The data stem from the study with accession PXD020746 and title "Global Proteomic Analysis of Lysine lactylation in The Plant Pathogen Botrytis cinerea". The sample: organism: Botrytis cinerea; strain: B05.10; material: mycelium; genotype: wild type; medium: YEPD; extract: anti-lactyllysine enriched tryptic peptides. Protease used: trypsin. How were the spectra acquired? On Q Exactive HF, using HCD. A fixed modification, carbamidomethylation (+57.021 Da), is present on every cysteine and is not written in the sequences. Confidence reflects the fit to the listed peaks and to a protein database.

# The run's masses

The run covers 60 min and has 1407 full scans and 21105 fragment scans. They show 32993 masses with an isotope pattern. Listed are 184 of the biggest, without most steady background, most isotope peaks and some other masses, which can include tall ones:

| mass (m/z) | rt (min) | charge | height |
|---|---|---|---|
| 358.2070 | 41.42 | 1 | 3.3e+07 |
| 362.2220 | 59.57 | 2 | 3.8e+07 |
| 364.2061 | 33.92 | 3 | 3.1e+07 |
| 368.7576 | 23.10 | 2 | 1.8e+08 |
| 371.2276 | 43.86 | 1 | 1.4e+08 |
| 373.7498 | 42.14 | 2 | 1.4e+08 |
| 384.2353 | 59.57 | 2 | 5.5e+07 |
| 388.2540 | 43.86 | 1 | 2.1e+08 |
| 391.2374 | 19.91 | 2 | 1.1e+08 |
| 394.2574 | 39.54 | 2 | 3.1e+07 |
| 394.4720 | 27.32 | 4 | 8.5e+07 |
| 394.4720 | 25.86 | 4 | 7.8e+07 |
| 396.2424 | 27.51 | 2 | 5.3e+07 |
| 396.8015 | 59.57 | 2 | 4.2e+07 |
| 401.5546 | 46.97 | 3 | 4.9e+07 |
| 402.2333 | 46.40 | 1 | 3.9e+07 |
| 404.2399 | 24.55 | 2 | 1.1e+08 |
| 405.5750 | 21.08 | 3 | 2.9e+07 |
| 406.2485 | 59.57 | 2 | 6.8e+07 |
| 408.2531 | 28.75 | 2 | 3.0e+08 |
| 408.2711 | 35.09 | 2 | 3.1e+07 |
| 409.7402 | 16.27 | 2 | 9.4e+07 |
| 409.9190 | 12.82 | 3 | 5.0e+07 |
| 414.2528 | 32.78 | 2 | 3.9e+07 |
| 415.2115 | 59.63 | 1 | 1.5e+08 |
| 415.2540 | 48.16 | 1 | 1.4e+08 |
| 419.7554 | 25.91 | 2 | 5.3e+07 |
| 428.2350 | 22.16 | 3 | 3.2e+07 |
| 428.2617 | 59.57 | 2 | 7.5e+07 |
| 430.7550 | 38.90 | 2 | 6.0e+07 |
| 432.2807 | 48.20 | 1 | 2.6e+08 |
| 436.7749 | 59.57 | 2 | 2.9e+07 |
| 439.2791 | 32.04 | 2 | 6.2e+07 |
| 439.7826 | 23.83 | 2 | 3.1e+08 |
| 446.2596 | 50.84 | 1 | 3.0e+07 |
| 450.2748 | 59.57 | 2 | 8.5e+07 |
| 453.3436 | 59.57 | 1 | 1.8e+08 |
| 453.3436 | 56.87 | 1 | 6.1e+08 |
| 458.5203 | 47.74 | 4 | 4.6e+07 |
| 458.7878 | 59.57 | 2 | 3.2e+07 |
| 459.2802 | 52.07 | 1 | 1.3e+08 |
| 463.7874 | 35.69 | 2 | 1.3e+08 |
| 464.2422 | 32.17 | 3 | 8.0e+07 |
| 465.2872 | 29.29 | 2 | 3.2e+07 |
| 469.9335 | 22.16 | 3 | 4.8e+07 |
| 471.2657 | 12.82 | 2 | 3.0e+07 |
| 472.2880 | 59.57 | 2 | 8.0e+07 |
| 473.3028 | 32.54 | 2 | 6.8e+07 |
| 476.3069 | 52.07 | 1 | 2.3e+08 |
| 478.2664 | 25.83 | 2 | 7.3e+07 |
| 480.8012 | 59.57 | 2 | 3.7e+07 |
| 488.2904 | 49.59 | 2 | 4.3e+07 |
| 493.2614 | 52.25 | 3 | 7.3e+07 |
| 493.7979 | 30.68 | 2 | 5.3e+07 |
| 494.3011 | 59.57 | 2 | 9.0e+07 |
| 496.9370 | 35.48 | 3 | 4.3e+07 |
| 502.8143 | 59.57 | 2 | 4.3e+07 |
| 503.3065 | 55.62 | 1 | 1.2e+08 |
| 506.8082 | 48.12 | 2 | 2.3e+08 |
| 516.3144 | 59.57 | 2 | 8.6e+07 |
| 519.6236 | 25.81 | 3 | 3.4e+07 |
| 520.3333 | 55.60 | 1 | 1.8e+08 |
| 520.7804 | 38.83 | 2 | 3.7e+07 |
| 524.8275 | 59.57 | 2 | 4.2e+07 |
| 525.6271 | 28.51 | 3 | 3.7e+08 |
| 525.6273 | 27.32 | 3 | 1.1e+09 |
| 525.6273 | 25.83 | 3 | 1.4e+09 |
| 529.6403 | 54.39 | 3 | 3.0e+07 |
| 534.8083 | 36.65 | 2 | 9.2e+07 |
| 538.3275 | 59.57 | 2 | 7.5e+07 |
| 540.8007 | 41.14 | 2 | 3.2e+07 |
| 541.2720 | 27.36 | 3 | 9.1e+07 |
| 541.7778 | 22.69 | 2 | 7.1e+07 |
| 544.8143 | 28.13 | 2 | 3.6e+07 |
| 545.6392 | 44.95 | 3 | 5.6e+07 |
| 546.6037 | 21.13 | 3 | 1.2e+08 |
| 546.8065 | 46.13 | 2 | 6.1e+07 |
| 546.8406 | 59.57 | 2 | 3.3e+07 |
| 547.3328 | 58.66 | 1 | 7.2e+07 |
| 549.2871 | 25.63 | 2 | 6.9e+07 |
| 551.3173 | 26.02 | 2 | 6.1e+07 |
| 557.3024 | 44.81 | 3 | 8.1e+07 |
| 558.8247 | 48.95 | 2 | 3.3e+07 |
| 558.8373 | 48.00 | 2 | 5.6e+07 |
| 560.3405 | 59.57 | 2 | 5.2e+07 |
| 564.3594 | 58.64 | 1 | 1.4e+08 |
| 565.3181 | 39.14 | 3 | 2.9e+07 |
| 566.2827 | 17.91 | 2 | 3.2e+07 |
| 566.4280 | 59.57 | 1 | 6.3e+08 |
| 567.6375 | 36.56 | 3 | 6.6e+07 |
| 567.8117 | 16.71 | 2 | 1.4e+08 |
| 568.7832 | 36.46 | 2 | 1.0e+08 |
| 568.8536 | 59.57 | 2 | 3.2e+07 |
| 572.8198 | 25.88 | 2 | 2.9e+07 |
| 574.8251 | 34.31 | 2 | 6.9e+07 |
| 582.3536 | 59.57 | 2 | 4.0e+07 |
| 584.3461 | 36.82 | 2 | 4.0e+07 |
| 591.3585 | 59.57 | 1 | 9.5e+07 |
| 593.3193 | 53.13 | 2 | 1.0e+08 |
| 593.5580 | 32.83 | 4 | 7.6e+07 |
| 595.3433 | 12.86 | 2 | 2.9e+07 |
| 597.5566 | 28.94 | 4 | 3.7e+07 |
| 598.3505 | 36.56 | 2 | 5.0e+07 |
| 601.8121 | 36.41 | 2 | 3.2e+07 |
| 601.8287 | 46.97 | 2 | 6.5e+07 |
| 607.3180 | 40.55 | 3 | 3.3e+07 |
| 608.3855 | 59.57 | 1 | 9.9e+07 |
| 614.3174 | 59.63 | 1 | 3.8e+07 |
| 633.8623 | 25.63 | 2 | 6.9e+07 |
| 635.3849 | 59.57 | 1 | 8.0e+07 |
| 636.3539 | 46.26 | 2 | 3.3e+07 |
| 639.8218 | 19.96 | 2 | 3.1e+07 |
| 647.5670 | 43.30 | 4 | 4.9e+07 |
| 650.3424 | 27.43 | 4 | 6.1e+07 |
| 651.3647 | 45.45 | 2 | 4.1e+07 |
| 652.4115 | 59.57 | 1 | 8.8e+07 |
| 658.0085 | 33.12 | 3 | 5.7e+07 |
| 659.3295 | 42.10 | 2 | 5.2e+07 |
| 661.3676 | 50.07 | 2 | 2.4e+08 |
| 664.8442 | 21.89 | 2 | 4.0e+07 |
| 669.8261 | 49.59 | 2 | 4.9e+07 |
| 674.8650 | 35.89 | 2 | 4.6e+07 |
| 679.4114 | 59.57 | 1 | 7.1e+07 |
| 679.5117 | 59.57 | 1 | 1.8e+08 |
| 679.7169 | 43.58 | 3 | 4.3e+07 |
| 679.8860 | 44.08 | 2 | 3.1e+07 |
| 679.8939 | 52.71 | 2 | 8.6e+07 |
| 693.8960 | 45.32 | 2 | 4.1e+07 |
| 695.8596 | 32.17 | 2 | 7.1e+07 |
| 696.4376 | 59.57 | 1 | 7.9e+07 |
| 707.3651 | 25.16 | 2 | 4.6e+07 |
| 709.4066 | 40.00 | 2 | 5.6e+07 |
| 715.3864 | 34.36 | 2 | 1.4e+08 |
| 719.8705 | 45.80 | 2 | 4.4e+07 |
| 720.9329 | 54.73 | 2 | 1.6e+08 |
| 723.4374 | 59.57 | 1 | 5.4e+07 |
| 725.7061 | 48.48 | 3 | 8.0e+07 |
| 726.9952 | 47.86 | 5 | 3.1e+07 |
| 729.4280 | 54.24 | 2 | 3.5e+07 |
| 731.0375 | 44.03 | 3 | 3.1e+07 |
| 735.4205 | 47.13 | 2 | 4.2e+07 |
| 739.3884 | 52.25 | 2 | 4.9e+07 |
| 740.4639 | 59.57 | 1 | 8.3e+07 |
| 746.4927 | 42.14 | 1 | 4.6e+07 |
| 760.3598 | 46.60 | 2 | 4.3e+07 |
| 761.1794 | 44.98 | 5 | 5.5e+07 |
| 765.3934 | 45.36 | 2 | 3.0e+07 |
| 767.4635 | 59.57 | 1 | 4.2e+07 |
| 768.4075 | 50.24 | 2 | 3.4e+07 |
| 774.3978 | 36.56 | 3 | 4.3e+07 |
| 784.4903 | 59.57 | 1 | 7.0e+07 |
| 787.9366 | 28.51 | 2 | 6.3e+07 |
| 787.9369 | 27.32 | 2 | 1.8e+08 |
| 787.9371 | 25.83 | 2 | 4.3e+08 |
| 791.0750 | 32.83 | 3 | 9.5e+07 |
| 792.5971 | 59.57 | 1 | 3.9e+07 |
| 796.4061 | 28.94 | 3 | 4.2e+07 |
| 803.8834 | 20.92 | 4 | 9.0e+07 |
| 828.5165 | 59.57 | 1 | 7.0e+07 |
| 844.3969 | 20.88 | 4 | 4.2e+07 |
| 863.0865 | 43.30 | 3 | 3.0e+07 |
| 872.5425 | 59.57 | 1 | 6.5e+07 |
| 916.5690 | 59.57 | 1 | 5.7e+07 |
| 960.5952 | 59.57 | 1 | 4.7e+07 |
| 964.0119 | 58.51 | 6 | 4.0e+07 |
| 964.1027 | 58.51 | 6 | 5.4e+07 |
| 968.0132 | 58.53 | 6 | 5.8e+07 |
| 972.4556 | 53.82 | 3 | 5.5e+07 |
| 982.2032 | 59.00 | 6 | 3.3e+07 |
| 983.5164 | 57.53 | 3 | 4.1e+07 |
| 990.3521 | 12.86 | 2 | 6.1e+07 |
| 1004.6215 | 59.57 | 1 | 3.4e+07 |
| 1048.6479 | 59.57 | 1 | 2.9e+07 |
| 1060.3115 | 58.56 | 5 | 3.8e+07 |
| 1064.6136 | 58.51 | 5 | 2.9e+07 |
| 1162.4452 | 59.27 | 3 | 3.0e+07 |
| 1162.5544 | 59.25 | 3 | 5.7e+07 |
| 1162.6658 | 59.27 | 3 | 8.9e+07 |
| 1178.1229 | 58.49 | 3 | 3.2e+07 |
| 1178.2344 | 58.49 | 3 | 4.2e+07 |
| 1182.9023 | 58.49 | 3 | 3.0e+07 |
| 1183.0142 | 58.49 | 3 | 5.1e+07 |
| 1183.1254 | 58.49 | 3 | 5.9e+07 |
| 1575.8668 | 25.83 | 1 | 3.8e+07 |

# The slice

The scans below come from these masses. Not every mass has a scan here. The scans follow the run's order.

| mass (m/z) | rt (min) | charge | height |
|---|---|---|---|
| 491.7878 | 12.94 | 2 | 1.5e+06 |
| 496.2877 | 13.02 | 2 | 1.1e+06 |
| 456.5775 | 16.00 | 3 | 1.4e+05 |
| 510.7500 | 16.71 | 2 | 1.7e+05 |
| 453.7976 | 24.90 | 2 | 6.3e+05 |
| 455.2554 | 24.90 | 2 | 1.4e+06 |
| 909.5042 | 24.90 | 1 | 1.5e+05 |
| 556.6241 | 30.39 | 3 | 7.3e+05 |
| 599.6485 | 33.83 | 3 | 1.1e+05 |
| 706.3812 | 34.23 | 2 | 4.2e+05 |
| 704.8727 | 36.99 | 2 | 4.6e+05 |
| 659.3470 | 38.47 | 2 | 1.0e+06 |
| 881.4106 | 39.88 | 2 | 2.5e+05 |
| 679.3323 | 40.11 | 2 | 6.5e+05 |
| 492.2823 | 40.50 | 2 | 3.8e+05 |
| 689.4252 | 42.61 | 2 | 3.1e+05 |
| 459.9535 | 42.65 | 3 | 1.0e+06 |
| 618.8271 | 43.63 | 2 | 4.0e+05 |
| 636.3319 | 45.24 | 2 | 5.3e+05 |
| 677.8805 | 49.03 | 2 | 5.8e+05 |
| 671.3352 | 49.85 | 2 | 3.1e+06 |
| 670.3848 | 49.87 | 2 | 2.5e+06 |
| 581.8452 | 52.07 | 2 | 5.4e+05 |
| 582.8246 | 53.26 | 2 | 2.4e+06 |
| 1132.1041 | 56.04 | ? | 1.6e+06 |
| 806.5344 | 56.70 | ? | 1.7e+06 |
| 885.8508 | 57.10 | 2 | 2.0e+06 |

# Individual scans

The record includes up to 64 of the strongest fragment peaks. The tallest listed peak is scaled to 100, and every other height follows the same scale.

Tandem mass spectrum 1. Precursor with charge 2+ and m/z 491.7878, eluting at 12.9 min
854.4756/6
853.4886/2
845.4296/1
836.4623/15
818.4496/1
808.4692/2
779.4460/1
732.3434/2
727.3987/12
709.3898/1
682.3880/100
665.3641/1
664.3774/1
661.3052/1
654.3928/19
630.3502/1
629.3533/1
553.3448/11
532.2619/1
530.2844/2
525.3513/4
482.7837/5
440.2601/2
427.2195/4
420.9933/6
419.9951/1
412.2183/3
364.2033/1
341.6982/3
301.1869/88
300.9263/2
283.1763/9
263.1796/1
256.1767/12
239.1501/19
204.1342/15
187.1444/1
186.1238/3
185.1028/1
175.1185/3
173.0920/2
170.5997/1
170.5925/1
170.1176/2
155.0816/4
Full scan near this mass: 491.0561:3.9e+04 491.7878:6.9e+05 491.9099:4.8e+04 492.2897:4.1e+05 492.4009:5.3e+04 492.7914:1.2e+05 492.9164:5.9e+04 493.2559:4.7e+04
Suggested sequence: VRPSLEPGK
Confidence: very strong
Peak assignments:
* 682.3880 = b6
* 301.1869 = y3
* 654.3928 = a6
* 239.1501 = b2-NH3
* 204.1342 = y2
* 836.4623 = b8
* 727.3987 = y7
* 256.1767 = b2
* 553.3448 = b5
* 283.1763 = y3-H2O
* 482.7837 = precursor-H2O^2+
* 155.0816 = int PG
* 427.2195 = int PSLE
* 525.3513 = a5
* 412.2183 = y4-H2O
* 186.1238 = y2-H2O
* 341.6982 = b6^2+
* 808.4692 = a8
* 440.2601 = b4
* 665.3641 = b6-NH3
* 818.4496 = b8-H2O
* 630.3502 = y6
* 664.3774 = b6-H2O
* 779.4460 = b7
* 364.2033 = y7^2+
* 709.3898 = y7-H2O

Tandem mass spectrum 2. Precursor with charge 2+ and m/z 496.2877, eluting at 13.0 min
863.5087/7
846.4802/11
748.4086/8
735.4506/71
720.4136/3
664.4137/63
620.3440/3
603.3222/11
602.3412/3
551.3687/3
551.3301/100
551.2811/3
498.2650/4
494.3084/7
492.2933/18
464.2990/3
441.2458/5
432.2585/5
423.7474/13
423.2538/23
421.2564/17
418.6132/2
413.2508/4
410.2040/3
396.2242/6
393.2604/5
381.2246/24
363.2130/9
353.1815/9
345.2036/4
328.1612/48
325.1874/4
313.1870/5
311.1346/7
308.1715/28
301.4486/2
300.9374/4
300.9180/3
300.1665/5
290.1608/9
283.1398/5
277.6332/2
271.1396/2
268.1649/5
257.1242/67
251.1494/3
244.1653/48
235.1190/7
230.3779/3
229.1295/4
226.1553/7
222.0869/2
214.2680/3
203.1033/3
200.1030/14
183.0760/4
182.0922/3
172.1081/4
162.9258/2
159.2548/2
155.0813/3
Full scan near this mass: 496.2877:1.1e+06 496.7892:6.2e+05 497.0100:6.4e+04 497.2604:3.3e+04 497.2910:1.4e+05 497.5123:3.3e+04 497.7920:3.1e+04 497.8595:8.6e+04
Suggested sequence: GAQAIGIHPK
Confidence: very strong
Peak assignments:
* 551.3301 = y5
* 735.4506 = y7
* 257.1242 = b3
* 664.4137 = y6
* 328.1612 = b4
* 244.1653 = y2
* 308.1715 = int GIH
* 381.2246 = y3
* 421.2564 = int IGIH
* 200.1030 = int AQ
* 423.7474 = y8-NH3^2+
* 846.4802 = y8-NH3
* 363.2130 = y3-H2O
* 748.4086 = b8
* 494.3084 = y4
* 311.1346 = b4-NH3
* 863.5087 = y8
* 226.1553 = y2-H2O
* 235.1190 = int HP
* 300.1665 = a4
* 441.2458 = b5
* 432.2585 = y8^2+
* 313.1870 = int QAI
* 172.1081 = int AQ-CO
* 498.2650 = b6
* 229.1295 = a3
* 413.2508 = a5
* 720.4136 = a8
* 251.1494 = int IH
* 271.1396 = int AQA

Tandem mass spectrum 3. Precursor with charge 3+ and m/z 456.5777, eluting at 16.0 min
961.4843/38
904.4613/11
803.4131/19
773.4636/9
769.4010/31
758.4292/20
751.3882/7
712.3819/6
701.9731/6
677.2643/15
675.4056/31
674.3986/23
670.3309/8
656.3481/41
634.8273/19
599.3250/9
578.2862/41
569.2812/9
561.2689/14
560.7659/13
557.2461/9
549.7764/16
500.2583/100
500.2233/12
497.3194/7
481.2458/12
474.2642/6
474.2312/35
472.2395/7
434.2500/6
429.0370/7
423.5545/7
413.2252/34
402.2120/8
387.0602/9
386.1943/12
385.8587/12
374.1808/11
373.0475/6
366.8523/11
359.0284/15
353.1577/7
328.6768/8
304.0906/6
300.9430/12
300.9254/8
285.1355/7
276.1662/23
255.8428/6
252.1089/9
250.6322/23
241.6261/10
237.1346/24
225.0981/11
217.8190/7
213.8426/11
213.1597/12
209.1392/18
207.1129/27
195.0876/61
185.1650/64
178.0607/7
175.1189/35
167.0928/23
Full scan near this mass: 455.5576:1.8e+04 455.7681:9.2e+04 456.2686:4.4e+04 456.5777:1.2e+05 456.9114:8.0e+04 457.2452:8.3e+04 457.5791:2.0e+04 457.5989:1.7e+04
Suggested sequence: VLGHGTFGVSHTR
Confidence: very strong
Peak assignments:
* 500.2583 = y4
* 185.1650 = a2
* 195.0876 = int GH
* 656.3481 = y6
* 578.2862 = y11^2+
* 961.4843 = y9
* 175.1189 = y1
* 413.2252 = y3
* 769.4010 = b8
* 167.0928 = int GH-CO
* 250.6322 = y4^2+
* 276.1662 = y2
* 803.4131 = y7
* 634.8273 = y12^2+
* 549.7764 = y10^2+
* 481.2458 = y9^2+
* 213.1597 = b2
* 386.1943 = y11^3+ M+1
* 385.8587 = y11^3+
* 366.8523 = y10^3+
* 904.4613 = y8
* 225.0981 = int SH
* 241.6261 = y4-H2O^2+
* 599.3250 = y5
* 569.2812 = y11-H2O^2+
* 252.1089 = int GHG
* 328.6768 = y6^2+
* 402.2120 = y7^2+
* 353.1577 = int GHGT
* 472.2395 = y9-H2O^2+
* 423.5545 = y12^3+
* 751.3882 = b8-H2O
* 712.3819 = b7

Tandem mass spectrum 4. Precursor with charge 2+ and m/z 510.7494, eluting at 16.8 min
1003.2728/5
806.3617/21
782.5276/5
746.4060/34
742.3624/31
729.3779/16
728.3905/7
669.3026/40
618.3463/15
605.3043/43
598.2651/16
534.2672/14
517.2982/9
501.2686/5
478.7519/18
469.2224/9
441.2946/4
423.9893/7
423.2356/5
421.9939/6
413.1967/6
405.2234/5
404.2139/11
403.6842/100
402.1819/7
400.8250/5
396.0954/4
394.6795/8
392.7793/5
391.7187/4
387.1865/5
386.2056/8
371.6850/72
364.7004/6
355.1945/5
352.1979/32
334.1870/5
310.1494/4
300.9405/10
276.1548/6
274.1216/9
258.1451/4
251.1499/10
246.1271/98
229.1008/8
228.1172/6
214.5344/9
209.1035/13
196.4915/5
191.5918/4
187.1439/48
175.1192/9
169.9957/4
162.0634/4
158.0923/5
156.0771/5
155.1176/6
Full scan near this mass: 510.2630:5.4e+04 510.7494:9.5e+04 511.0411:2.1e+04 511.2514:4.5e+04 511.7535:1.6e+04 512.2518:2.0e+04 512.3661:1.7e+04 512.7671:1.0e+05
Suggested sequence: TLHAEFM(ox)R
Confidence: strong
Peak assignments:
* 403.6842 = y6^2+
* 371.6850 = y6-CH4SO^2+
* 187.1439 = a2
* 605.3043 = y5-CH4SO
* 669.3026 = y5
* 352.1979 = b3
* 742.3624 = y6-CH4SO
* 806.3617 = y6
* 478.7519 = precursor-CH4SO^2+
* 598.2651 = y4
* 534.2672 = b5-H2O
* 175.1192 = y1
* 469.2224 = y3
* 394.6795 = y6-H2O^2+
* 334.1870 = b3-H2O
* 423.2356 = b4
* 158.0923 = y1-NH3
* 405.2234 = b4-H2O

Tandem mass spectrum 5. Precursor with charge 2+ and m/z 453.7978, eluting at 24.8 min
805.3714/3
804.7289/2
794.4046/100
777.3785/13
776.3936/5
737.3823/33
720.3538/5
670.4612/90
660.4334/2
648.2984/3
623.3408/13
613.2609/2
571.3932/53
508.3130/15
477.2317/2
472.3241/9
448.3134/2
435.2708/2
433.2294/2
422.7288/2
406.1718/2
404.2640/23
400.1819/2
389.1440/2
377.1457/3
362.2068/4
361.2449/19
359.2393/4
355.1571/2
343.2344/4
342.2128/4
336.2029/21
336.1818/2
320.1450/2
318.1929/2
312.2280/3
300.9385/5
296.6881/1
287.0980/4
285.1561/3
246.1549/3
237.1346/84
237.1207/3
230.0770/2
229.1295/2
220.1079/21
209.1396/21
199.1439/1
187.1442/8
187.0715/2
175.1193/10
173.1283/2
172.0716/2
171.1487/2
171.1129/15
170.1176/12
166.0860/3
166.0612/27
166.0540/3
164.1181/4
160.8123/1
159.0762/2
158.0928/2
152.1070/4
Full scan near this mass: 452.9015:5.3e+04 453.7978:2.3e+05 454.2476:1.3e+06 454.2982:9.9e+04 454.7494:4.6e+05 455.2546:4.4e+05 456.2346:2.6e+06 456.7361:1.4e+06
Suggested sequence: VHVVILAR
Confidence: very strong
Peak assignments:
* 670.4612 = y6
* 237.1346 = b2
* 571.3932 = y5
* 404.2640 = y7^2+
* 209.1396 = a2
* 336.2029 = b3
* 175.1193 = y1
* 472.3241 = y4
* 342.2128 = y3-NH3
* 359.2393 = y3
* 312.2280 = int VVI
* 246.1549 = y2
* 318.1929 = b3-H2O
* 435.2708 = b4
* 229.1295 = y2-NH3
* 158.0928 = y1-NH3
* 171.1487 = int VV-CO
* 199.1439 = int VV

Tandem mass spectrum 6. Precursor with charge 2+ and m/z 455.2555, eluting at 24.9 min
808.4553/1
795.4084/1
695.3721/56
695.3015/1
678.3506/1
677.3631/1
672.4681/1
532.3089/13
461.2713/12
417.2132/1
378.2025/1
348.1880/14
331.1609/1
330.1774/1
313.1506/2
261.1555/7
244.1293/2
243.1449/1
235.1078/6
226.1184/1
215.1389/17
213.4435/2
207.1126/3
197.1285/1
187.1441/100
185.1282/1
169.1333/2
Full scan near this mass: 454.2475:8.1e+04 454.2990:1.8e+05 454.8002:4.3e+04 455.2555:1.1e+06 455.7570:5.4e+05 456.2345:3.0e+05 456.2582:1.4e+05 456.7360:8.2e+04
Suggested sequence: TIYALSNK
Confidence: very strong
Peak assignments:
* 187.1441 = a2
* 695.3721 = y6
* 215.1389 = b2
* 348.1880 = y3
* 532.3089 = y5
* 461.2713 = y4
* 261.1555 = y2
* 235.1078 = int YA
* 207.1126 = int YA-CO
* 244.1293 = y2-NH3
* 331.1609 = y3-NH3
* 677.3631 = y6-H2O
* 243.1449 = y2-H2O
* 808.4553 = y7
* 185.1282 = int AL
* 678.3506 = y6-NH3
* 378.2025 = b3
* 197.1285 = b2-H2O
* 330.1774 = y3-H2O

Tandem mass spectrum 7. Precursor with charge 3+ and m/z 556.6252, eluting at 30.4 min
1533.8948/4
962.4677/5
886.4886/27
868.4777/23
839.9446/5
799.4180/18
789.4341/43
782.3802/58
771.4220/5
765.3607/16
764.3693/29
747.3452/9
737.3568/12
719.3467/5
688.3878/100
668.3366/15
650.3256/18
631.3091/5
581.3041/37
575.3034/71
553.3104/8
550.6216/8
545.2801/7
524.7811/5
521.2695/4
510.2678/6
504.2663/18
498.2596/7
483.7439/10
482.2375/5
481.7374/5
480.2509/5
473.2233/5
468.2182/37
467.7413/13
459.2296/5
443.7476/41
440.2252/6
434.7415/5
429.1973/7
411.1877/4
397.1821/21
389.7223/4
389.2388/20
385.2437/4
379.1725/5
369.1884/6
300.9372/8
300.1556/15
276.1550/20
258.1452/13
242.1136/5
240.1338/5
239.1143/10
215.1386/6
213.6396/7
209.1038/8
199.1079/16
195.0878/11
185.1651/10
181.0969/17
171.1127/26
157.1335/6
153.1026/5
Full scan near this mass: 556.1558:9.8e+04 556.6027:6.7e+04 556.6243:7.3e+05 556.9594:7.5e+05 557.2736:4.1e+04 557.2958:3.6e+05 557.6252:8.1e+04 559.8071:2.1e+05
Suggested sequence: ASTHAISNPTLADIEK
Confidence: very strong
Peak assignments:
* 688.3878 = y6
* 575.3034 = y5
* 782.3802 = b8
* 789.4341 = y7
* 443.7476 = y8^2+
* 581.3041 = b6
* 468.2182 = b5
* 764.3693 = b8-H2O
* 886.4886 = y8
* 171.1127 = int PT-CO
* 868.4777 = y8-H2O
* 397.1821 = b4
* 389.2388 = y3
* 276.1550 = y2
* 650.3256 = b7-H2O
* 504.2663 = y4
* 181.0969 = int PT-H2O
* 199.1079 = int PT
* 668.3366 = b7
* 300.1556 = int LAD
* 258.1452 = y2-H2O
* 239.1143 = int TH
* 553.3104 = a6
* 209.1038 = int HA
* 550.6216 = precursor-H2O^3+
* 429.1973 = int ADIE
* 498.2596 = int PTLAD
* 369.1884 = a4
* 215.1386 = int TL
* 440.2252 = a5
* 631.3091 = b13-H2O^2+
* 482.2375 = b10-H2O^2+ M+1
* 242.1136 = b3-H2O
* 481.7374 = b10-H2O^2+
* 434.7415 = y8-H2O^2+
* 379.1725 = b4-H2O
* 962.4677 = b10-H2O
* 771.4220 = y7-H2O

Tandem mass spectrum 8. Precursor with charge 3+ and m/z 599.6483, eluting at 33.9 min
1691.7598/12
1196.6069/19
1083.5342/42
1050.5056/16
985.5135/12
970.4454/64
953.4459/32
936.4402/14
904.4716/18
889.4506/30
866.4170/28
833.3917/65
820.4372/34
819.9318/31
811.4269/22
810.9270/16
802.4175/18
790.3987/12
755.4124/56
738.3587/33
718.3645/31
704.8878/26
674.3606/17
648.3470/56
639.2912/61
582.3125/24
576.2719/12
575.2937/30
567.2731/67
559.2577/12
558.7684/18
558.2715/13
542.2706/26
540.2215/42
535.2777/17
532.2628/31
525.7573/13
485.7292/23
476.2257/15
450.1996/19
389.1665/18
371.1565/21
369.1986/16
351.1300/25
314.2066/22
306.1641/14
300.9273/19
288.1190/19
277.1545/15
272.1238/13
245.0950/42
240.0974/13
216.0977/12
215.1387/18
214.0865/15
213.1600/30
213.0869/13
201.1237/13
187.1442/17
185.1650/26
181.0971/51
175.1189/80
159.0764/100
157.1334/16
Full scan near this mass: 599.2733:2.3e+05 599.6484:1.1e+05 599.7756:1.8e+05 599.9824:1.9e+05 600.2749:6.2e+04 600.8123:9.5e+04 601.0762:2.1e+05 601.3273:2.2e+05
Suggested sequence: SAETIVILHDSVYGHR
Confidence: very strong
Peak assignments:
* 159.0764 = b2
* 175.1189 = y1
* 833.3917 = y7
* 970.4454 = y8
* 648.3470 = y11^2+
* 755.4124 = y13^2+
* 1083.5342 = y9
* 820.4372 = y14^2+ M+1
* 532.2628 = y4
* 718.3645 = y6
* 819.9318 = y14^2+
* 213.1600 = int IV
* 542.2706 = y9^2+
* 704.8878 = y12^2+
* 185.1650 = int IV-CO
* 485.7292 = y8^2+
* 811.4269 = y14-NH3^2+
* 314.2066 = int TIV
* 371.1565 = b4-H2O
* 1196.6069 = y10
* 288.1190 = b3
* 215.1387 = int TI
* 389.1665 = b4
* 187.1442 = int TI-CO
* 369.1986 = y3
* 810.9270 = y14-H2O^2+

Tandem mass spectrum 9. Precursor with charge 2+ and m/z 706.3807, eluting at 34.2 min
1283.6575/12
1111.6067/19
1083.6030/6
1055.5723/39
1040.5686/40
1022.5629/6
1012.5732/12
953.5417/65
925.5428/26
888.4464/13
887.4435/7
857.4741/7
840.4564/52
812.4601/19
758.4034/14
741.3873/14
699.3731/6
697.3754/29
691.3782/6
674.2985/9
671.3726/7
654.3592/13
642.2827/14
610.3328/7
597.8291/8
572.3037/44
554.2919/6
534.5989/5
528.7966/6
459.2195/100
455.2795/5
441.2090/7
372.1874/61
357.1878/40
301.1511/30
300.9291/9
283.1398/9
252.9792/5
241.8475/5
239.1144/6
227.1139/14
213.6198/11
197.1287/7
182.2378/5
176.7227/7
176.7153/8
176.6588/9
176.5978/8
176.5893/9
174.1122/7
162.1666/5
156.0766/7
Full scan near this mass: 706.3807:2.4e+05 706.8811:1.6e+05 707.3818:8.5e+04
Suggested sequence: unknown

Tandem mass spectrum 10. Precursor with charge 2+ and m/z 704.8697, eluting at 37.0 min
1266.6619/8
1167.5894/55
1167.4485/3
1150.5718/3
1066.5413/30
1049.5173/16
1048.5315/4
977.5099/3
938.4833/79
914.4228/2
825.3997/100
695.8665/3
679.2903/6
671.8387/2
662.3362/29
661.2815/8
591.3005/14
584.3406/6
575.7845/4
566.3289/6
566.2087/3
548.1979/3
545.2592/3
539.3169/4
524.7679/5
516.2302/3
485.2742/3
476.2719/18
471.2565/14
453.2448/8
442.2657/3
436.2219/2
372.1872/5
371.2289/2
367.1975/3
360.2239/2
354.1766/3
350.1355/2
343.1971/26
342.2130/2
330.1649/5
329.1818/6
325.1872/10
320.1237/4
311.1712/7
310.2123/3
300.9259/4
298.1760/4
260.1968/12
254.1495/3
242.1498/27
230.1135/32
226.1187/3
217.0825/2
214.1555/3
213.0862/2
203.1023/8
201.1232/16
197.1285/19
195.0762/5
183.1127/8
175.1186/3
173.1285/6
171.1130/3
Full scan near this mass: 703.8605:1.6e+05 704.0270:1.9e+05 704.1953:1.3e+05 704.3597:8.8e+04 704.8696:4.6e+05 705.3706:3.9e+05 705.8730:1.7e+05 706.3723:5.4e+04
Suggested sequence: AAVTQIYADSELK
Confidence: very strong
Peak assignments:
* 825.3997 = y7
* 938.4833 = y8
* 1167.5894 = y10
* 230.1135 = int TQ
* 1066.5413 = y9
* 662.3362 = y6
* 242.1498 = b3
* 343.1971 = b4
* 476.2719 = y4
* 1049.5173 = y9-NH3
* 201.1232 = int VT
* 591.3005 = y5
* 471.2565 = b5
* 260.1968 = y2
* 325.1872 = b4-H2O
* 1266.6619 = y11
* 453.2448 = b5-H2O
* 183.1127 = int VT-H2O
* 311.1712 = int VTQ-H2O
* 584.3406 = b6
* 173.1285 = int VT-CO
* 566.3289 = b6-H2O
* 329.1818 = int VTQ
* 524.7679 = y9-H2O^2+
* 330.1649 = int SEL
* 1048.5315 = y9-H2O
* 575.7845 = y10-NH3^2+
* 1150.5718 = y10-NH3
* 171.1130 = int AV
* 214.1555 = a3
* 695.8665 = precursor-H2O^2+
* 442.2657 = int VTQI
* 217.0825 = int SE
* 371.2289 = y3-H2O
* 350.1355 = int YAD

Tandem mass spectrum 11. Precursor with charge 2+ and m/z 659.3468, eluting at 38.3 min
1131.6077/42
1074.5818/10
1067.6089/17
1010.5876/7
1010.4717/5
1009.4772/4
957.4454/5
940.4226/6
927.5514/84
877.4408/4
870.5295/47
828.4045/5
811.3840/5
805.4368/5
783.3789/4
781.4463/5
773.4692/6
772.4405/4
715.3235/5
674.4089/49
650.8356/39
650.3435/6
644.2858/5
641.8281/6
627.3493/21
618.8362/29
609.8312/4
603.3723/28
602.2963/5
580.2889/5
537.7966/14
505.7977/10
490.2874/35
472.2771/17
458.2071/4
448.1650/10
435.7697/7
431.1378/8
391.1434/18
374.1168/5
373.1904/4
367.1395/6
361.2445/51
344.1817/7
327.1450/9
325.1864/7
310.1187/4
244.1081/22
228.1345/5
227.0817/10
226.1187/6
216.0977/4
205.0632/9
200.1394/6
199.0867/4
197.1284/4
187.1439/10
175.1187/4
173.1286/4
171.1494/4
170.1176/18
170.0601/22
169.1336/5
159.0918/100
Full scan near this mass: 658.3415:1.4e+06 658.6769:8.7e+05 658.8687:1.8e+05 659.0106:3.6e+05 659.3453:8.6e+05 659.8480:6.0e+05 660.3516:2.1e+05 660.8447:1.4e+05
Suggested sequence: WGM(ox)GPVAIEKK(hib)
Confidence: weak
Other contenders: WGM(ox)GPVAIEK(hib)K [weak]
The doubt is over which residue is modified.
Peak assignments (top candidate):
* 159.0918 = imm(W)
* 927.5514 = y8
* 361.2445 = y2
* 674.4089 = y5
* 870.5295 = y7
* 1131.6077 = y10
* 650.8356 = precursor-NH3^2+
* 490.2874 = y3
* 603.3723 = y4
* 244.1081 = b2
* 627.3493 = precursor-CH4SO^2+
* 391.1434 = b3
* 1067.6089 = y10-CH4SO
* 472.2771 = y3-H2O
* 537.7966 = y9^2+
* 448.1650 = b4
* 505.7977 = y9-CH4SO^2+
* 1074.5818 = y9
* 205.0632 = int GM(ox)
* 327.1450 = b3-CH4SO
* 1010.5876 = y9-CH4SO
* 435.7697 = y7^2+
* 325.1864 = int GPVA
* 650.3435 = precursor-H2O^2+
* 773.4692 = y6
* 580.2889 = b6-CH4SO
* 957.4454 = b9
* 169.1336 = int PV-CO
* 828.4045 = b8
* 715.3235 = b7
* 644.2858 = b6
* 197.1284 = int PV

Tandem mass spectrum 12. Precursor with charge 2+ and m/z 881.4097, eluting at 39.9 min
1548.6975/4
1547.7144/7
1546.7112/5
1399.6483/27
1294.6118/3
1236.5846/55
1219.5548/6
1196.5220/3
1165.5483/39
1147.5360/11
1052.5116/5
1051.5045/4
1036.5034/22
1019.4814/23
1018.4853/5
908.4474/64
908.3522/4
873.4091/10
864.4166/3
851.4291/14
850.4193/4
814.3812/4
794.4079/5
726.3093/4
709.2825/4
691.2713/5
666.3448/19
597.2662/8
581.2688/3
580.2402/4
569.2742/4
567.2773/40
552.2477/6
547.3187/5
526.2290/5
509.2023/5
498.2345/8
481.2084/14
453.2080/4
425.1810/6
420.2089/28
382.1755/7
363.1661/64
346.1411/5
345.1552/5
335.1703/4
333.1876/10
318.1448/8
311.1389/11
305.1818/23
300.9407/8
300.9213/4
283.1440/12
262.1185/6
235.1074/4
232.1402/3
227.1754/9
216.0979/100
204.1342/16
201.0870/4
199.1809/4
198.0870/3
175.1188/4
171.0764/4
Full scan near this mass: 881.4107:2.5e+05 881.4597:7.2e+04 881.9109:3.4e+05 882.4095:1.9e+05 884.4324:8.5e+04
Suggested sequence: TNFYAEQGGQVFDTGK
Confidence: very strong
Peak assignments:
* 216.0979 = b2
* 363.1661 = b3
* 908.4474 = y9
* 1236.5846 = y12
* 567.2773 = y5
* 1165.5483 = y11
* 420.2089 = y4
* 1399.6483 = y13
* 1019.4814 = y10-NH3
* 305.1818 = y3
* 1036.5034 = y10
* 666.3448 = y6
* 204.1342 = y2
* 851.4291 = y8
* 283.1440 = int FY-CO
* 1147.5360 = y11-H2O
* 311.1389 = int FY
* 597.2662 = b5
* 498.2345 = a4
* 1547.7144 = y14 M+1
* 382.1755 = int FYA
* 1219.5548 = y12-NH3
* 425.1810 = int NFY
* 262.1185 = int NF
* 1546.7112 = y14
* 509.2023 = b4-NH3
* 345.1552 = b3-H2O
* 1018.4853 = y10-H2O
* 346.1411 = b3-NH3
* 526.2290 = b4
* 794.4079 = y7
* 726.3093 = b6
* 335.1703 = a3
* 201.0870 = int AE
* 580.2402 = b5-NH3
* 709.2825 = b6-NH3
* 235.1074 = int YA
* 569.2742 = a5
* 198.0870 = b2-H2O

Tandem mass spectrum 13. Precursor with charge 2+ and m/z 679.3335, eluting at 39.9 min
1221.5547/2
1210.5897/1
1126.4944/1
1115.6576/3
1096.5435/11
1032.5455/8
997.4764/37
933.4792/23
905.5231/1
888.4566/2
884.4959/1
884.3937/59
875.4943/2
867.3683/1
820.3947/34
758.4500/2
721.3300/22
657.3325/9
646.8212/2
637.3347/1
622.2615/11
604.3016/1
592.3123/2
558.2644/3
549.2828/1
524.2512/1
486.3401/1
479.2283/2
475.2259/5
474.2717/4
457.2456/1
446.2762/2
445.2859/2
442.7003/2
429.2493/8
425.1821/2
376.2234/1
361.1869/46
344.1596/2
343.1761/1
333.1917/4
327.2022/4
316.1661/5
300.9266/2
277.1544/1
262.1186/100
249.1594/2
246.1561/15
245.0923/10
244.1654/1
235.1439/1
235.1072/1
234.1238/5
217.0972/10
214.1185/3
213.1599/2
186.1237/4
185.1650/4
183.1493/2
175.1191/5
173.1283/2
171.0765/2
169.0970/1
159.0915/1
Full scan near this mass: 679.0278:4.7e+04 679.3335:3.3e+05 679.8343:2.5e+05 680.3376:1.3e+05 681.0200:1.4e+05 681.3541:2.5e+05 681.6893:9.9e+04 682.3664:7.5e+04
Suggested sequence: FNVIYVM(ox)NDAR
Confidence: very strong
Peak assignments:
* 262.1186 = b2
* 884.3937 = y7
* 361.1869 = b3
* 997.4764 = b8
* 820.3947 = y7-CH4SO
* 933.4792 = y8-CH4SO
* 721.3300 = y6
* 246.1561 = y2
* 622.2615 = y5
* 1096.5435 = y9
* 245.0923 = b2-NH3
* 657.3325 = y6-CH4SO
* 1032.5455 = y9-CH4SO
* 234.1238 = a2
* 475.2259 = y4
* 175.1191 = y1
* 185.1650 = int VI-CO
* 186.1237 = int NV-CO
* 327.2022 = int NVI
* 333.1917 = a3
* 474.2717 = b4
* 558.2644 = y5-CH4SO
* 214.1185 = int NV
* 446.2762 = a4
* 213.1599 = int VI
* 344.1596 = b3-NH3
* 442.7003 = y7^2+
* 249.1594 = int IY-CO
* 1210.5897 = y10
* 343.1761 = b3-H2O
* 867.3683 = y7-NH3
* 637.3347 = b5
* 277.1544 = int IY
* 376.2234 = int VIY
* 457.2456 = b4-NH3

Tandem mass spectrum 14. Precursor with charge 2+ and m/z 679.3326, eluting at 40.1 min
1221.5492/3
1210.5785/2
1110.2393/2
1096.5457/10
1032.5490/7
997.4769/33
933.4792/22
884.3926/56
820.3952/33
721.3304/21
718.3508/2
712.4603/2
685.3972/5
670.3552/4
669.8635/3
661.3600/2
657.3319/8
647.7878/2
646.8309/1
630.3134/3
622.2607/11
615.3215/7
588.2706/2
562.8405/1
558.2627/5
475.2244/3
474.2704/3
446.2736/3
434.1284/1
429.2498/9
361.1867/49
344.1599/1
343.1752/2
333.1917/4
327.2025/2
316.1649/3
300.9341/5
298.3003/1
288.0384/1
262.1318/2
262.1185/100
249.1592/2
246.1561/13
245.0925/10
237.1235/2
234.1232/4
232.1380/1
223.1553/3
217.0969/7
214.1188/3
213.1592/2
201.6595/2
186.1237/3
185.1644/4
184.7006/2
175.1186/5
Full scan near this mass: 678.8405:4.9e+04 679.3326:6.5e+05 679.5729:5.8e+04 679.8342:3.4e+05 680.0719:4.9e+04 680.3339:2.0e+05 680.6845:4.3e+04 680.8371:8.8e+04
The same precursor as scan 13 and at about the same time. Shared peaks include that scan's y1, y2, y4, y5, y6, y7, y9 and y10.
Suggested sequence: FNVIYVM(ox)NDAR
Confidence: very strong
Peak assignments:
* 262.1185 = b2
* 884.3926 = y7
* 361.1867 = b3
* 820.3952 = y7-CH4SO
* 997.4769 = b8
* 933.4792 = y8-CH4SO
* 721.3304 = y6
* 246.1561 = y2
* 622.2607 = y5
* 1096.5457 = y9
* 245.0925 = b2-NH3
* 657.3319 = y6-CH4SO
* 1032.5490 = y9-CH4SO
* 558.2627 = y5-CH4SO
* 175.1186 = y1
* 234.1232 = a2
* 185.1644 = int VI-CO
* 333.1917 = a3
* 475.2244 = y4
* 474.2704 = b4
* 214.1188 = int NV
* 446.2736 = a4
* 186.1237 = int NV-CO
* 1210.5785 = y10
* 327.2025 = int NVI
* 213.1592 = int VI
* 343.1752 = b3-H2O
* 344.1599 = b3-NH3

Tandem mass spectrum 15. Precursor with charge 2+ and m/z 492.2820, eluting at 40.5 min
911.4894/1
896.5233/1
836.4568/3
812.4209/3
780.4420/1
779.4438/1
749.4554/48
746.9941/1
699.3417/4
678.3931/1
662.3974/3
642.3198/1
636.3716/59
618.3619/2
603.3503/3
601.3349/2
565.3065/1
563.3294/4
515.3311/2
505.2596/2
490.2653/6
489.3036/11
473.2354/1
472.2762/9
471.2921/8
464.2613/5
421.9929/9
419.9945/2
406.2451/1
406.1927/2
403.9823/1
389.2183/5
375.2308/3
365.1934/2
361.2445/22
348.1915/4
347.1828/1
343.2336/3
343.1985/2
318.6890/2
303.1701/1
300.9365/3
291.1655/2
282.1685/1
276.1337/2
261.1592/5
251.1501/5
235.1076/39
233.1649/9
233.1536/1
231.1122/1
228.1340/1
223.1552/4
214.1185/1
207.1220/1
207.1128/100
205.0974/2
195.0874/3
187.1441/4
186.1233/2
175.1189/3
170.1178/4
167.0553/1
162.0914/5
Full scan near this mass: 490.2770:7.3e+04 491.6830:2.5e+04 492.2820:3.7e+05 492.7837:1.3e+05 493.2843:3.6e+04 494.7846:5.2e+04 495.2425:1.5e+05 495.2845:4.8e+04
Suggested sequence: SFIFQK(hib)K
Confidence: moderate
Other contenders: SFIFQKK(hib) [very weak]
The doubt is over which residue is modified.
Peak assignments (top candidate):
* 207.1128 = a2
* 636.3716 = y4
* 749.4554 = y5
* 235.1076 = b2
* 361.2445 = y2
* 489.3036 = y3
* 233.1649 = int FI-CO
* 472.2762 = y3-NH3
* 471.2921 = y3-H2O
* 490.2653 = int FQK(hib)
* 389.2183 = int IFQ
* 261.1592 = int FI
* 348.1915 = b3
* 375.2308 = y5^2+
* 603.3503 = int IFQK(hib)
* 343.2336 = y2-H2O
* 618.3619 = y4-H2O
* 343.1985 = int QK(hib)
* 318.6890 = y4^2+
* 276.1337 = int FQ
* 896.5233 = y6

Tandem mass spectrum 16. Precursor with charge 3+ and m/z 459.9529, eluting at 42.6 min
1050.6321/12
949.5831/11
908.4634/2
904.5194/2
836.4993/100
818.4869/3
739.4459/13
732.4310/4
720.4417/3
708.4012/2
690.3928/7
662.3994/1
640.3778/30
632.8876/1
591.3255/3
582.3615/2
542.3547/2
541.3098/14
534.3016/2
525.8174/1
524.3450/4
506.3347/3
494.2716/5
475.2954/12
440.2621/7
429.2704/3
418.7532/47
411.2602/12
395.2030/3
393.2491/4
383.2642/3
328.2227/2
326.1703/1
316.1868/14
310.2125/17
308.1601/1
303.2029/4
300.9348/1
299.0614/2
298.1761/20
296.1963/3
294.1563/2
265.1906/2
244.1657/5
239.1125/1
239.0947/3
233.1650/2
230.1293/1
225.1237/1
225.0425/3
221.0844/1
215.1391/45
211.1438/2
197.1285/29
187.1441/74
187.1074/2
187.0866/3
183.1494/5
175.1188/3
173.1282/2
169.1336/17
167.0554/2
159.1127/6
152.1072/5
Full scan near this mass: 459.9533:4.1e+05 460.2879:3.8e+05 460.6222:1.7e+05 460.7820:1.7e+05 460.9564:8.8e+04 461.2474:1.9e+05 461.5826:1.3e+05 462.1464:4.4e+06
Suggested sequence: ITLTLPVVTHGVK
Confidence: very strong
Peak assignments:
* 836.4993 = y8
* 187.1441 = a2
* 418.7532 = y8^2+
* 215.1391 = b2
* 640.3778 = y6
* 197.1285 = b2-H2O
* 298.1761 = int TLT-H2O
* 310.2125 = b3-H2O
* 541.3098 = y5
* 316.1868 = int TLT
* 739.4459 = y7
* 1050.6321 = y10
* 475.2954 = y9^2+
* 411.2602 = b4-H2O
* 949.5831 = y9
* 440.2621 = y4
* 152.1072 = y3^2+
* 183.1494 = int LP-CO
* 303.2029 = y3
* 524.3450 = b5-H2O
* 429.2704 = b4
* 818.4869 = y8-H2O
* 395.2030 = int VTHG
* 296.1963 = int PVV
* 591.3255 = int PVVTHG
* 534.3016 = int PVVTH
* 542.3547 = b5
* 211.1438 = int LP
* 328.2227 = b3
* 294.1563 = int HGV
* 582.3615 = y11^2+
* 239.1125 = int TH
* 632.8876 = y12^2+
* 525.8174 = y10^2+

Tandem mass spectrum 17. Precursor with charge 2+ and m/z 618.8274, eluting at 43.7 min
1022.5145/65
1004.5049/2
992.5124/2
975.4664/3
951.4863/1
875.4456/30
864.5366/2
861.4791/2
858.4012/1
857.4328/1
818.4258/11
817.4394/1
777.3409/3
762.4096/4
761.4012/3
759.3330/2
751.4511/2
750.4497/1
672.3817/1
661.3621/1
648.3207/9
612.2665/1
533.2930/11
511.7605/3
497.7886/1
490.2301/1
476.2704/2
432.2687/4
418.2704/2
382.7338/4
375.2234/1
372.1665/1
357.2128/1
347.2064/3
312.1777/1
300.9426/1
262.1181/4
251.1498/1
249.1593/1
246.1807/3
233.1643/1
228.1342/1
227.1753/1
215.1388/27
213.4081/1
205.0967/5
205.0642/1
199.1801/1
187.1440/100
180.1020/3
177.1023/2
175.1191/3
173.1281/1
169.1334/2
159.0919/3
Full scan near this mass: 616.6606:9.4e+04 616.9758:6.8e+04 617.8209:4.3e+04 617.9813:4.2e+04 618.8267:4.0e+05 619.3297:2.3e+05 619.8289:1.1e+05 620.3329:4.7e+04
Suggested sequence: TIFGGLDGTEVK
Confidence: very strong
Peak assignments:
* 187.1440 = a2
* 1022.5145 = y10
* 875.4456 = y9
* 215.1388 = b2
* 818.4258 = y8
* 533.2930 = y5
* 648.3207 = y6
* 205.0967 = int FG
* 262.1181 = int FGG
* 761.4012 = y7
* 511.7605 = y10^2+
* 246.1807 = y2
* 1004.5049 = y10-H2O
* 177.1023 = int FG-CO
* 476.2704 = y4
* 228.1342 = int GGL
* 375.2234 = y3
* 857.4328 = y9-H2O
* 357.2128 = y3-H2O

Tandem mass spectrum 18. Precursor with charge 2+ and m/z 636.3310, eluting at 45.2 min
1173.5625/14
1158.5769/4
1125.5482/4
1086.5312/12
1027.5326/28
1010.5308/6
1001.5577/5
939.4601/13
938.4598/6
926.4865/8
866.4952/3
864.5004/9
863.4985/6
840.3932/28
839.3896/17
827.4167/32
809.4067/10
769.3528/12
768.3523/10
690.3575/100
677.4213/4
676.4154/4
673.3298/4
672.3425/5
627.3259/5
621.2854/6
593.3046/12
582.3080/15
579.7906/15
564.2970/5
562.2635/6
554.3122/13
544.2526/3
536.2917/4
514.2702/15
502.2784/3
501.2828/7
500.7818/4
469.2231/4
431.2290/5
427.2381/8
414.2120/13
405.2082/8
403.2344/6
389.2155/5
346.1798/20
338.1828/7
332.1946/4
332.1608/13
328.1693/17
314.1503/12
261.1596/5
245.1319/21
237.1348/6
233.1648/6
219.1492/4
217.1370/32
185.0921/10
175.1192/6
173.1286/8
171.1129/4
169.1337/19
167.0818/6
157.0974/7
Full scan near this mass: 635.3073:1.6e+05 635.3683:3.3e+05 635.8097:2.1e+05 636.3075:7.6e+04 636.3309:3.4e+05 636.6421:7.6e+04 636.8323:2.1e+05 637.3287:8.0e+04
Suggested sequence: IMTVHPGFGGQK
Confidence: very strong
Peak assignments:
* 690.3575 = y7
* 827.4167 = y8
* 217.1370 = a2
* 1027.5326 = y10
* 245.1319 = b2
* 346.1798 = b3
* 328.1693 = b3-H2O
* 579.7906 = y11^2+
* 582.3080 = b5
* 514.2702 = y10^2+
* 554.3122 = a5
* 414.2120 = y8^2+
* 593.3046 = y6
* 926.4865 = y9
* 427.2381 = b4-H2O
* 338.1828 = int TVH
* 237.1348 = int VH
* 389.2155 = y4
* 564.2970 = b5-H2O
* 627.3259 = precursor-H2O^2+
* 1158.5769 = y11
* 673.3298 = y7-NH3
* 469.2231 = int MTVH
* 1125.5482 = b11
* 332.1946 = y3
* 544.2526 = int PGFGGQ

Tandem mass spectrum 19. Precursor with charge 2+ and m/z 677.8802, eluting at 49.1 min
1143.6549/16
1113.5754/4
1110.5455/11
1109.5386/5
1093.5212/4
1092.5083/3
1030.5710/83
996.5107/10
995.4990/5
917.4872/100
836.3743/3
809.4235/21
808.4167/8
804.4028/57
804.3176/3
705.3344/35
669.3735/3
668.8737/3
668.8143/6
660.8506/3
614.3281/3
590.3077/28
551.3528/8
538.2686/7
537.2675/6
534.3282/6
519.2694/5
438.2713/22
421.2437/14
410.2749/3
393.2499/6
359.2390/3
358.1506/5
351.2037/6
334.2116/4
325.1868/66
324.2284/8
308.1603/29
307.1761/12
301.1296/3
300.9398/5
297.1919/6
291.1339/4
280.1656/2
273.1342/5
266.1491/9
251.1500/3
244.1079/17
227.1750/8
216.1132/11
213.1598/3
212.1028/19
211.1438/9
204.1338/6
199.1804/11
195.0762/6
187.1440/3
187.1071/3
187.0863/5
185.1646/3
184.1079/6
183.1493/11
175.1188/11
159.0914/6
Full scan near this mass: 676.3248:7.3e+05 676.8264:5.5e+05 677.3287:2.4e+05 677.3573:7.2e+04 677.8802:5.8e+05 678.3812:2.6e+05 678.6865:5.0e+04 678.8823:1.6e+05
Suggested sequence: NPIILVDACAIR
Confidence: very strong
Peak assignments:
* 917.4872 = y8
* 1030.5710 = y9
* 325.1868 = b3
* 804.4028 = y7
* 705.3344 = y6
* 308.1603 = b3-NH3
* 590.3077 = y5
* 438.2713 = b4
* 212.1028 = b2
* 1143.6549 = y10
* 421.2437 = b4-NH3
* 307.1761 = b3-H2O
* 199.1804 = int II-CO
* 183.1493 = int PI-CO
* 175.1188 = y1
* 996.5107 = b9
* 211.1438 = int PI
* 324.2284 = int PII
* 551.3528 = b5
* 227.1750 = int II
* 195.0762 = b2-NH3
* 297.1919 = a3
* 184.1079 = a2
* 534.3282 = b5-NH3
* 519.2694 = y4
* 410.2749 = a4
* 359.2390 = y3
* 213.1598 = int LV
* 185.1646 = int LV-CO
* 669.3735 = precursor-H2O^2+ M+1
* 668.8737 = precursor-H2O^2+

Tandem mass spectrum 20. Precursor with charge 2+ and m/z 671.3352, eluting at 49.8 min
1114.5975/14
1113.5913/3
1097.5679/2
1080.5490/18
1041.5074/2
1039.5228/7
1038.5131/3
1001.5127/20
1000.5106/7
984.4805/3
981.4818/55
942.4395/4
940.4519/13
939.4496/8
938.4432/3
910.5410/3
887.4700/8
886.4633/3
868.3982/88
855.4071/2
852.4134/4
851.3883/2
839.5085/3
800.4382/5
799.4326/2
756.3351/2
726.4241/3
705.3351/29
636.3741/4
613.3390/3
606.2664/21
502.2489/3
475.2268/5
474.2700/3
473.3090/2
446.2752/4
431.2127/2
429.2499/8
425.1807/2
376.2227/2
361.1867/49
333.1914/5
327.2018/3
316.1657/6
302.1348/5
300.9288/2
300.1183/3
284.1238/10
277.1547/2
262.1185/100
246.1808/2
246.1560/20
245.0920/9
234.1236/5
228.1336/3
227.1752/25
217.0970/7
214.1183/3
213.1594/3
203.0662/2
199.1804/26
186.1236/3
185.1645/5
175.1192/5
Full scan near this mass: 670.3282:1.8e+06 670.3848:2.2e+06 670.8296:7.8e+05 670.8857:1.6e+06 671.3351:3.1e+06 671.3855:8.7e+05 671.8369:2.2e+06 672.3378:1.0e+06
Against scan 14, the neutral mass is about 15.99 Da lighter. Recurring here: that scan's b2, b3, b4, y1, y2 and y4. Shifted by that mass: that scan's b8 to 981.4818, y5 to 606.2664, y6 to 705.3351, y7 to 868.3982, y9 to 1080.5490.
Suggested sequence: FNVIYVMNDAR
Confidence: very strong
Peak assignments:
* 262.1185 = b2
* 868.3982 = y7
* 981.4818 = b8
* 361.1867 = b3
* 705.3351 = y6
* 606.2664 = y5
* 246.1560 = y2
* 1080.5490 = y9
* 245.0920 = b2-NH3
* 175.1192 = y1
* 475.2268 = y4
* 185.1645 = int VI-CO
* 333.1914 = a3
* 234.1236 = a2
* 446.2752 = a4
* 327.2018 = int NVI
* 474.2700 = b4
* 213.1594 = int VI
* 186.1236 = int NV-CO
* 214.1183 = int NV
* 376.2227 = int VIY
* 277.1547 = int IY

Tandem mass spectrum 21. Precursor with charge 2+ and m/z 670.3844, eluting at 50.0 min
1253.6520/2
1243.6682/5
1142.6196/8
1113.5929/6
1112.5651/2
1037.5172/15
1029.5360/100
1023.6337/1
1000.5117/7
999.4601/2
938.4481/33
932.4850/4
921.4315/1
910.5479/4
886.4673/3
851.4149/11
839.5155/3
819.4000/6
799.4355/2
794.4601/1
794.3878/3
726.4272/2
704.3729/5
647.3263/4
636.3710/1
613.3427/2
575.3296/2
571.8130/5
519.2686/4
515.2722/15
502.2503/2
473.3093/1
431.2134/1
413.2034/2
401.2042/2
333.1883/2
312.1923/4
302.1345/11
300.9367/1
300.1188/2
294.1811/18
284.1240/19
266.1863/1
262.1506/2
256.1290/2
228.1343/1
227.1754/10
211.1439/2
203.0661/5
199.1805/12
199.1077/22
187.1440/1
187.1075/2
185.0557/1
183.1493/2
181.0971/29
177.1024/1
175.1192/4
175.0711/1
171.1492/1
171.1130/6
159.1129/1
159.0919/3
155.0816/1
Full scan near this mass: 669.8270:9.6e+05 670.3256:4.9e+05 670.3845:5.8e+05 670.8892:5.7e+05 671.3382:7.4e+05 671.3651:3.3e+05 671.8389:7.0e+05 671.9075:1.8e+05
Suggested sequence: LLINSYYNIVK
Confidence: strong
Peak assignments:
* 199.1805 = a2
* 227.1754 = b2
* 1000.5117 = y8
* 1113.5929 = y9
* 886.4673 = y7
* 799.4355 = y6
* 473.3093 = y4
* 636.3710 = y5
Likely interfering peptide: DSVVSGFQWASR (2+), giving y1 175.1192, b2 203.0661, y2 262.1506, b3 302.1345, y3 333.1883, b4 401.2042, y4 519.2686, y5 647.3263, y7 851.4149, y8 938.4481, y9 1037.5172

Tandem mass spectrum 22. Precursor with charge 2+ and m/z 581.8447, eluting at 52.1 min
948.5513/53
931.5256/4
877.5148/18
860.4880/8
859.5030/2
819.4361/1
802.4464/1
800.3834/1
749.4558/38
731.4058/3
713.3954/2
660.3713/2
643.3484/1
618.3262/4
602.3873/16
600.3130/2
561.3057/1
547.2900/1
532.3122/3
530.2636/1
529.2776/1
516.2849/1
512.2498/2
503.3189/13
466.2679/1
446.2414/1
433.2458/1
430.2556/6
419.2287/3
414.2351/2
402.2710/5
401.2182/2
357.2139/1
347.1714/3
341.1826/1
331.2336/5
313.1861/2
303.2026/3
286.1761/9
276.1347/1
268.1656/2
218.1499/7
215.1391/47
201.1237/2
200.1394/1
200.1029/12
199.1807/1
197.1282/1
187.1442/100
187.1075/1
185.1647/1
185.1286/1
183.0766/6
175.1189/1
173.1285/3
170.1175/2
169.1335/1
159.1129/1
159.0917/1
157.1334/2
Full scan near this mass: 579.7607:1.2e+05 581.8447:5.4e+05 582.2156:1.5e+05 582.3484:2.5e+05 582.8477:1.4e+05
Suggested sequence: TLAQFVTAIAK
Confidence: very strong
Peak assignments:
* 187.1442 = a2
* 948.5513 = y9
* 215.1391 = b2
* 749.4558 = y7
* 877.5148 = y8
* 602.3873 = y6
* 503.3189 = y5
* 200.1029 = int AQ
* 286.1761 = b3
* 860.4880 = y8-NH3
* 218.1499 = y2
* 430.2556 = y8-H2O^2+
* 402.2710 = y4
* 331.2336 = y3
* 931.5256 = y9-NH3
* 347.1714 = int AQF
* 419.2287 = int FVTA
* 414.2351 = b4
* 268.1656 = b3-H2O
* 157.1334 = int LA-CO
* 859.5030 = y8-H2O
* 313.1861 = int LAQ
* 201.1237 = y2-NH3
* 660.3713 = b6
* 185.1286 = int LA
* 561.3057 = b5
* 276.1347 = int QF
* 643.3484 = b6-NH3
* 446.2414 = int AQFV
* 357.2139 = int TAIA
* 200.1394 = y2-H2O
* 466.2679 = y9-NH3^2+
* 197.1282 = b2-H2O

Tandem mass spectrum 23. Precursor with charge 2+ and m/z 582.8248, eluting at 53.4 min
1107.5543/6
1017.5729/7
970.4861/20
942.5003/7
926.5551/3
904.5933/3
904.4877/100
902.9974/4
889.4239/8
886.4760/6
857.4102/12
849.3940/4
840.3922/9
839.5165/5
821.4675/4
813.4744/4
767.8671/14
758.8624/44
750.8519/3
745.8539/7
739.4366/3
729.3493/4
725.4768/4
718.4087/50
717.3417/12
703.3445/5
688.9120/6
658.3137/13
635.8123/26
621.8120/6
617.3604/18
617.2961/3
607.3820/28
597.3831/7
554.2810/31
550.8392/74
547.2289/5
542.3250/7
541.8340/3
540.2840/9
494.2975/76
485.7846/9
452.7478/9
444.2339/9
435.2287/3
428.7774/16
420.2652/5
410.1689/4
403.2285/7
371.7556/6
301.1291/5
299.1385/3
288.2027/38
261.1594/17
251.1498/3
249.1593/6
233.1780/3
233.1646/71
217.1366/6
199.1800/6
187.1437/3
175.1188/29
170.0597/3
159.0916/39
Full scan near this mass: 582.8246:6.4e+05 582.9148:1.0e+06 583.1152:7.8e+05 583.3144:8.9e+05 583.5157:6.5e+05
Suggested sequence: FLWTK(hib)DLR
Confidence: strong
Peak assignments:
* 904.4877 = y6
* 233.1646 = a2
* 718.4087 = y5
* 159.0916 = imm(W)
* 288.2027 = y2
* 175.1188 = y1
* 617.3604 = y4
* 261.1594 = b2
* 452.7478 = y6^2+
* 444.2339 = y6-NH3^2+
* 1017.5729 = y7
* 403.2285 = y3
* 886.4760 = y6-H2O
* 617.2961 = int WTK(hib)D

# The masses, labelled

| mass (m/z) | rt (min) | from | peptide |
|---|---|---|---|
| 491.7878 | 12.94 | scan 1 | VRPSLEPGK |
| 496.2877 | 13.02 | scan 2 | GAQAIGIHPK |
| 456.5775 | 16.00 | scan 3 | VLGHGTFGVSHTR |
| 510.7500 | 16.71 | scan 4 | TLHAEFM(ox)R |
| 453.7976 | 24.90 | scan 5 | VHVVILAR |
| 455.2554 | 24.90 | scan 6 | TIYALSNK |
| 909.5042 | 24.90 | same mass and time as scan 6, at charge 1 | TIYALSNK |
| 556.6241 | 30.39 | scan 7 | ASTHAISNPTLADIEK |
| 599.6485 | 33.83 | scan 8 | SAETIVILHDSVYGHR |
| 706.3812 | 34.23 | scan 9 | unassigned |
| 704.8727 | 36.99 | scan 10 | AAVTQIYADSELK |
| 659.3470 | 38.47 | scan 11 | WGM(ox)GPVAIEKK(hib) (site uncertain) |
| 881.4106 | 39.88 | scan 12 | TNFYAEQGGQVFDTGK |
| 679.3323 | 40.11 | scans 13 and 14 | FNVIYVM(ox)NDAR |
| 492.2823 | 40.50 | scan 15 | SFIFQK(hib)K (site uncertain) |
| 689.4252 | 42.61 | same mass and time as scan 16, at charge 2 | ITLTLPVVTHGVK |
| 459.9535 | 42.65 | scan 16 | ITLTLPVVTHGVK |
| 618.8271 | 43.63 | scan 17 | TIFGGLDGTEVK |
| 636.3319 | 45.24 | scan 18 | IMTVHPGFGGQK |
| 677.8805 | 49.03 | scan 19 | NPIILVDACAIR |
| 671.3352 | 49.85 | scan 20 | FNVIYVMNDAR |
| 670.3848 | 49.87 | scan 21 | LLINSYYNIVK |
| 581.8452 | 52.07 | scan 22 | TLAQFVTAIAK |
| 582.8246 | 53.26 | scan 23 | FLWTK(hib)DLR |
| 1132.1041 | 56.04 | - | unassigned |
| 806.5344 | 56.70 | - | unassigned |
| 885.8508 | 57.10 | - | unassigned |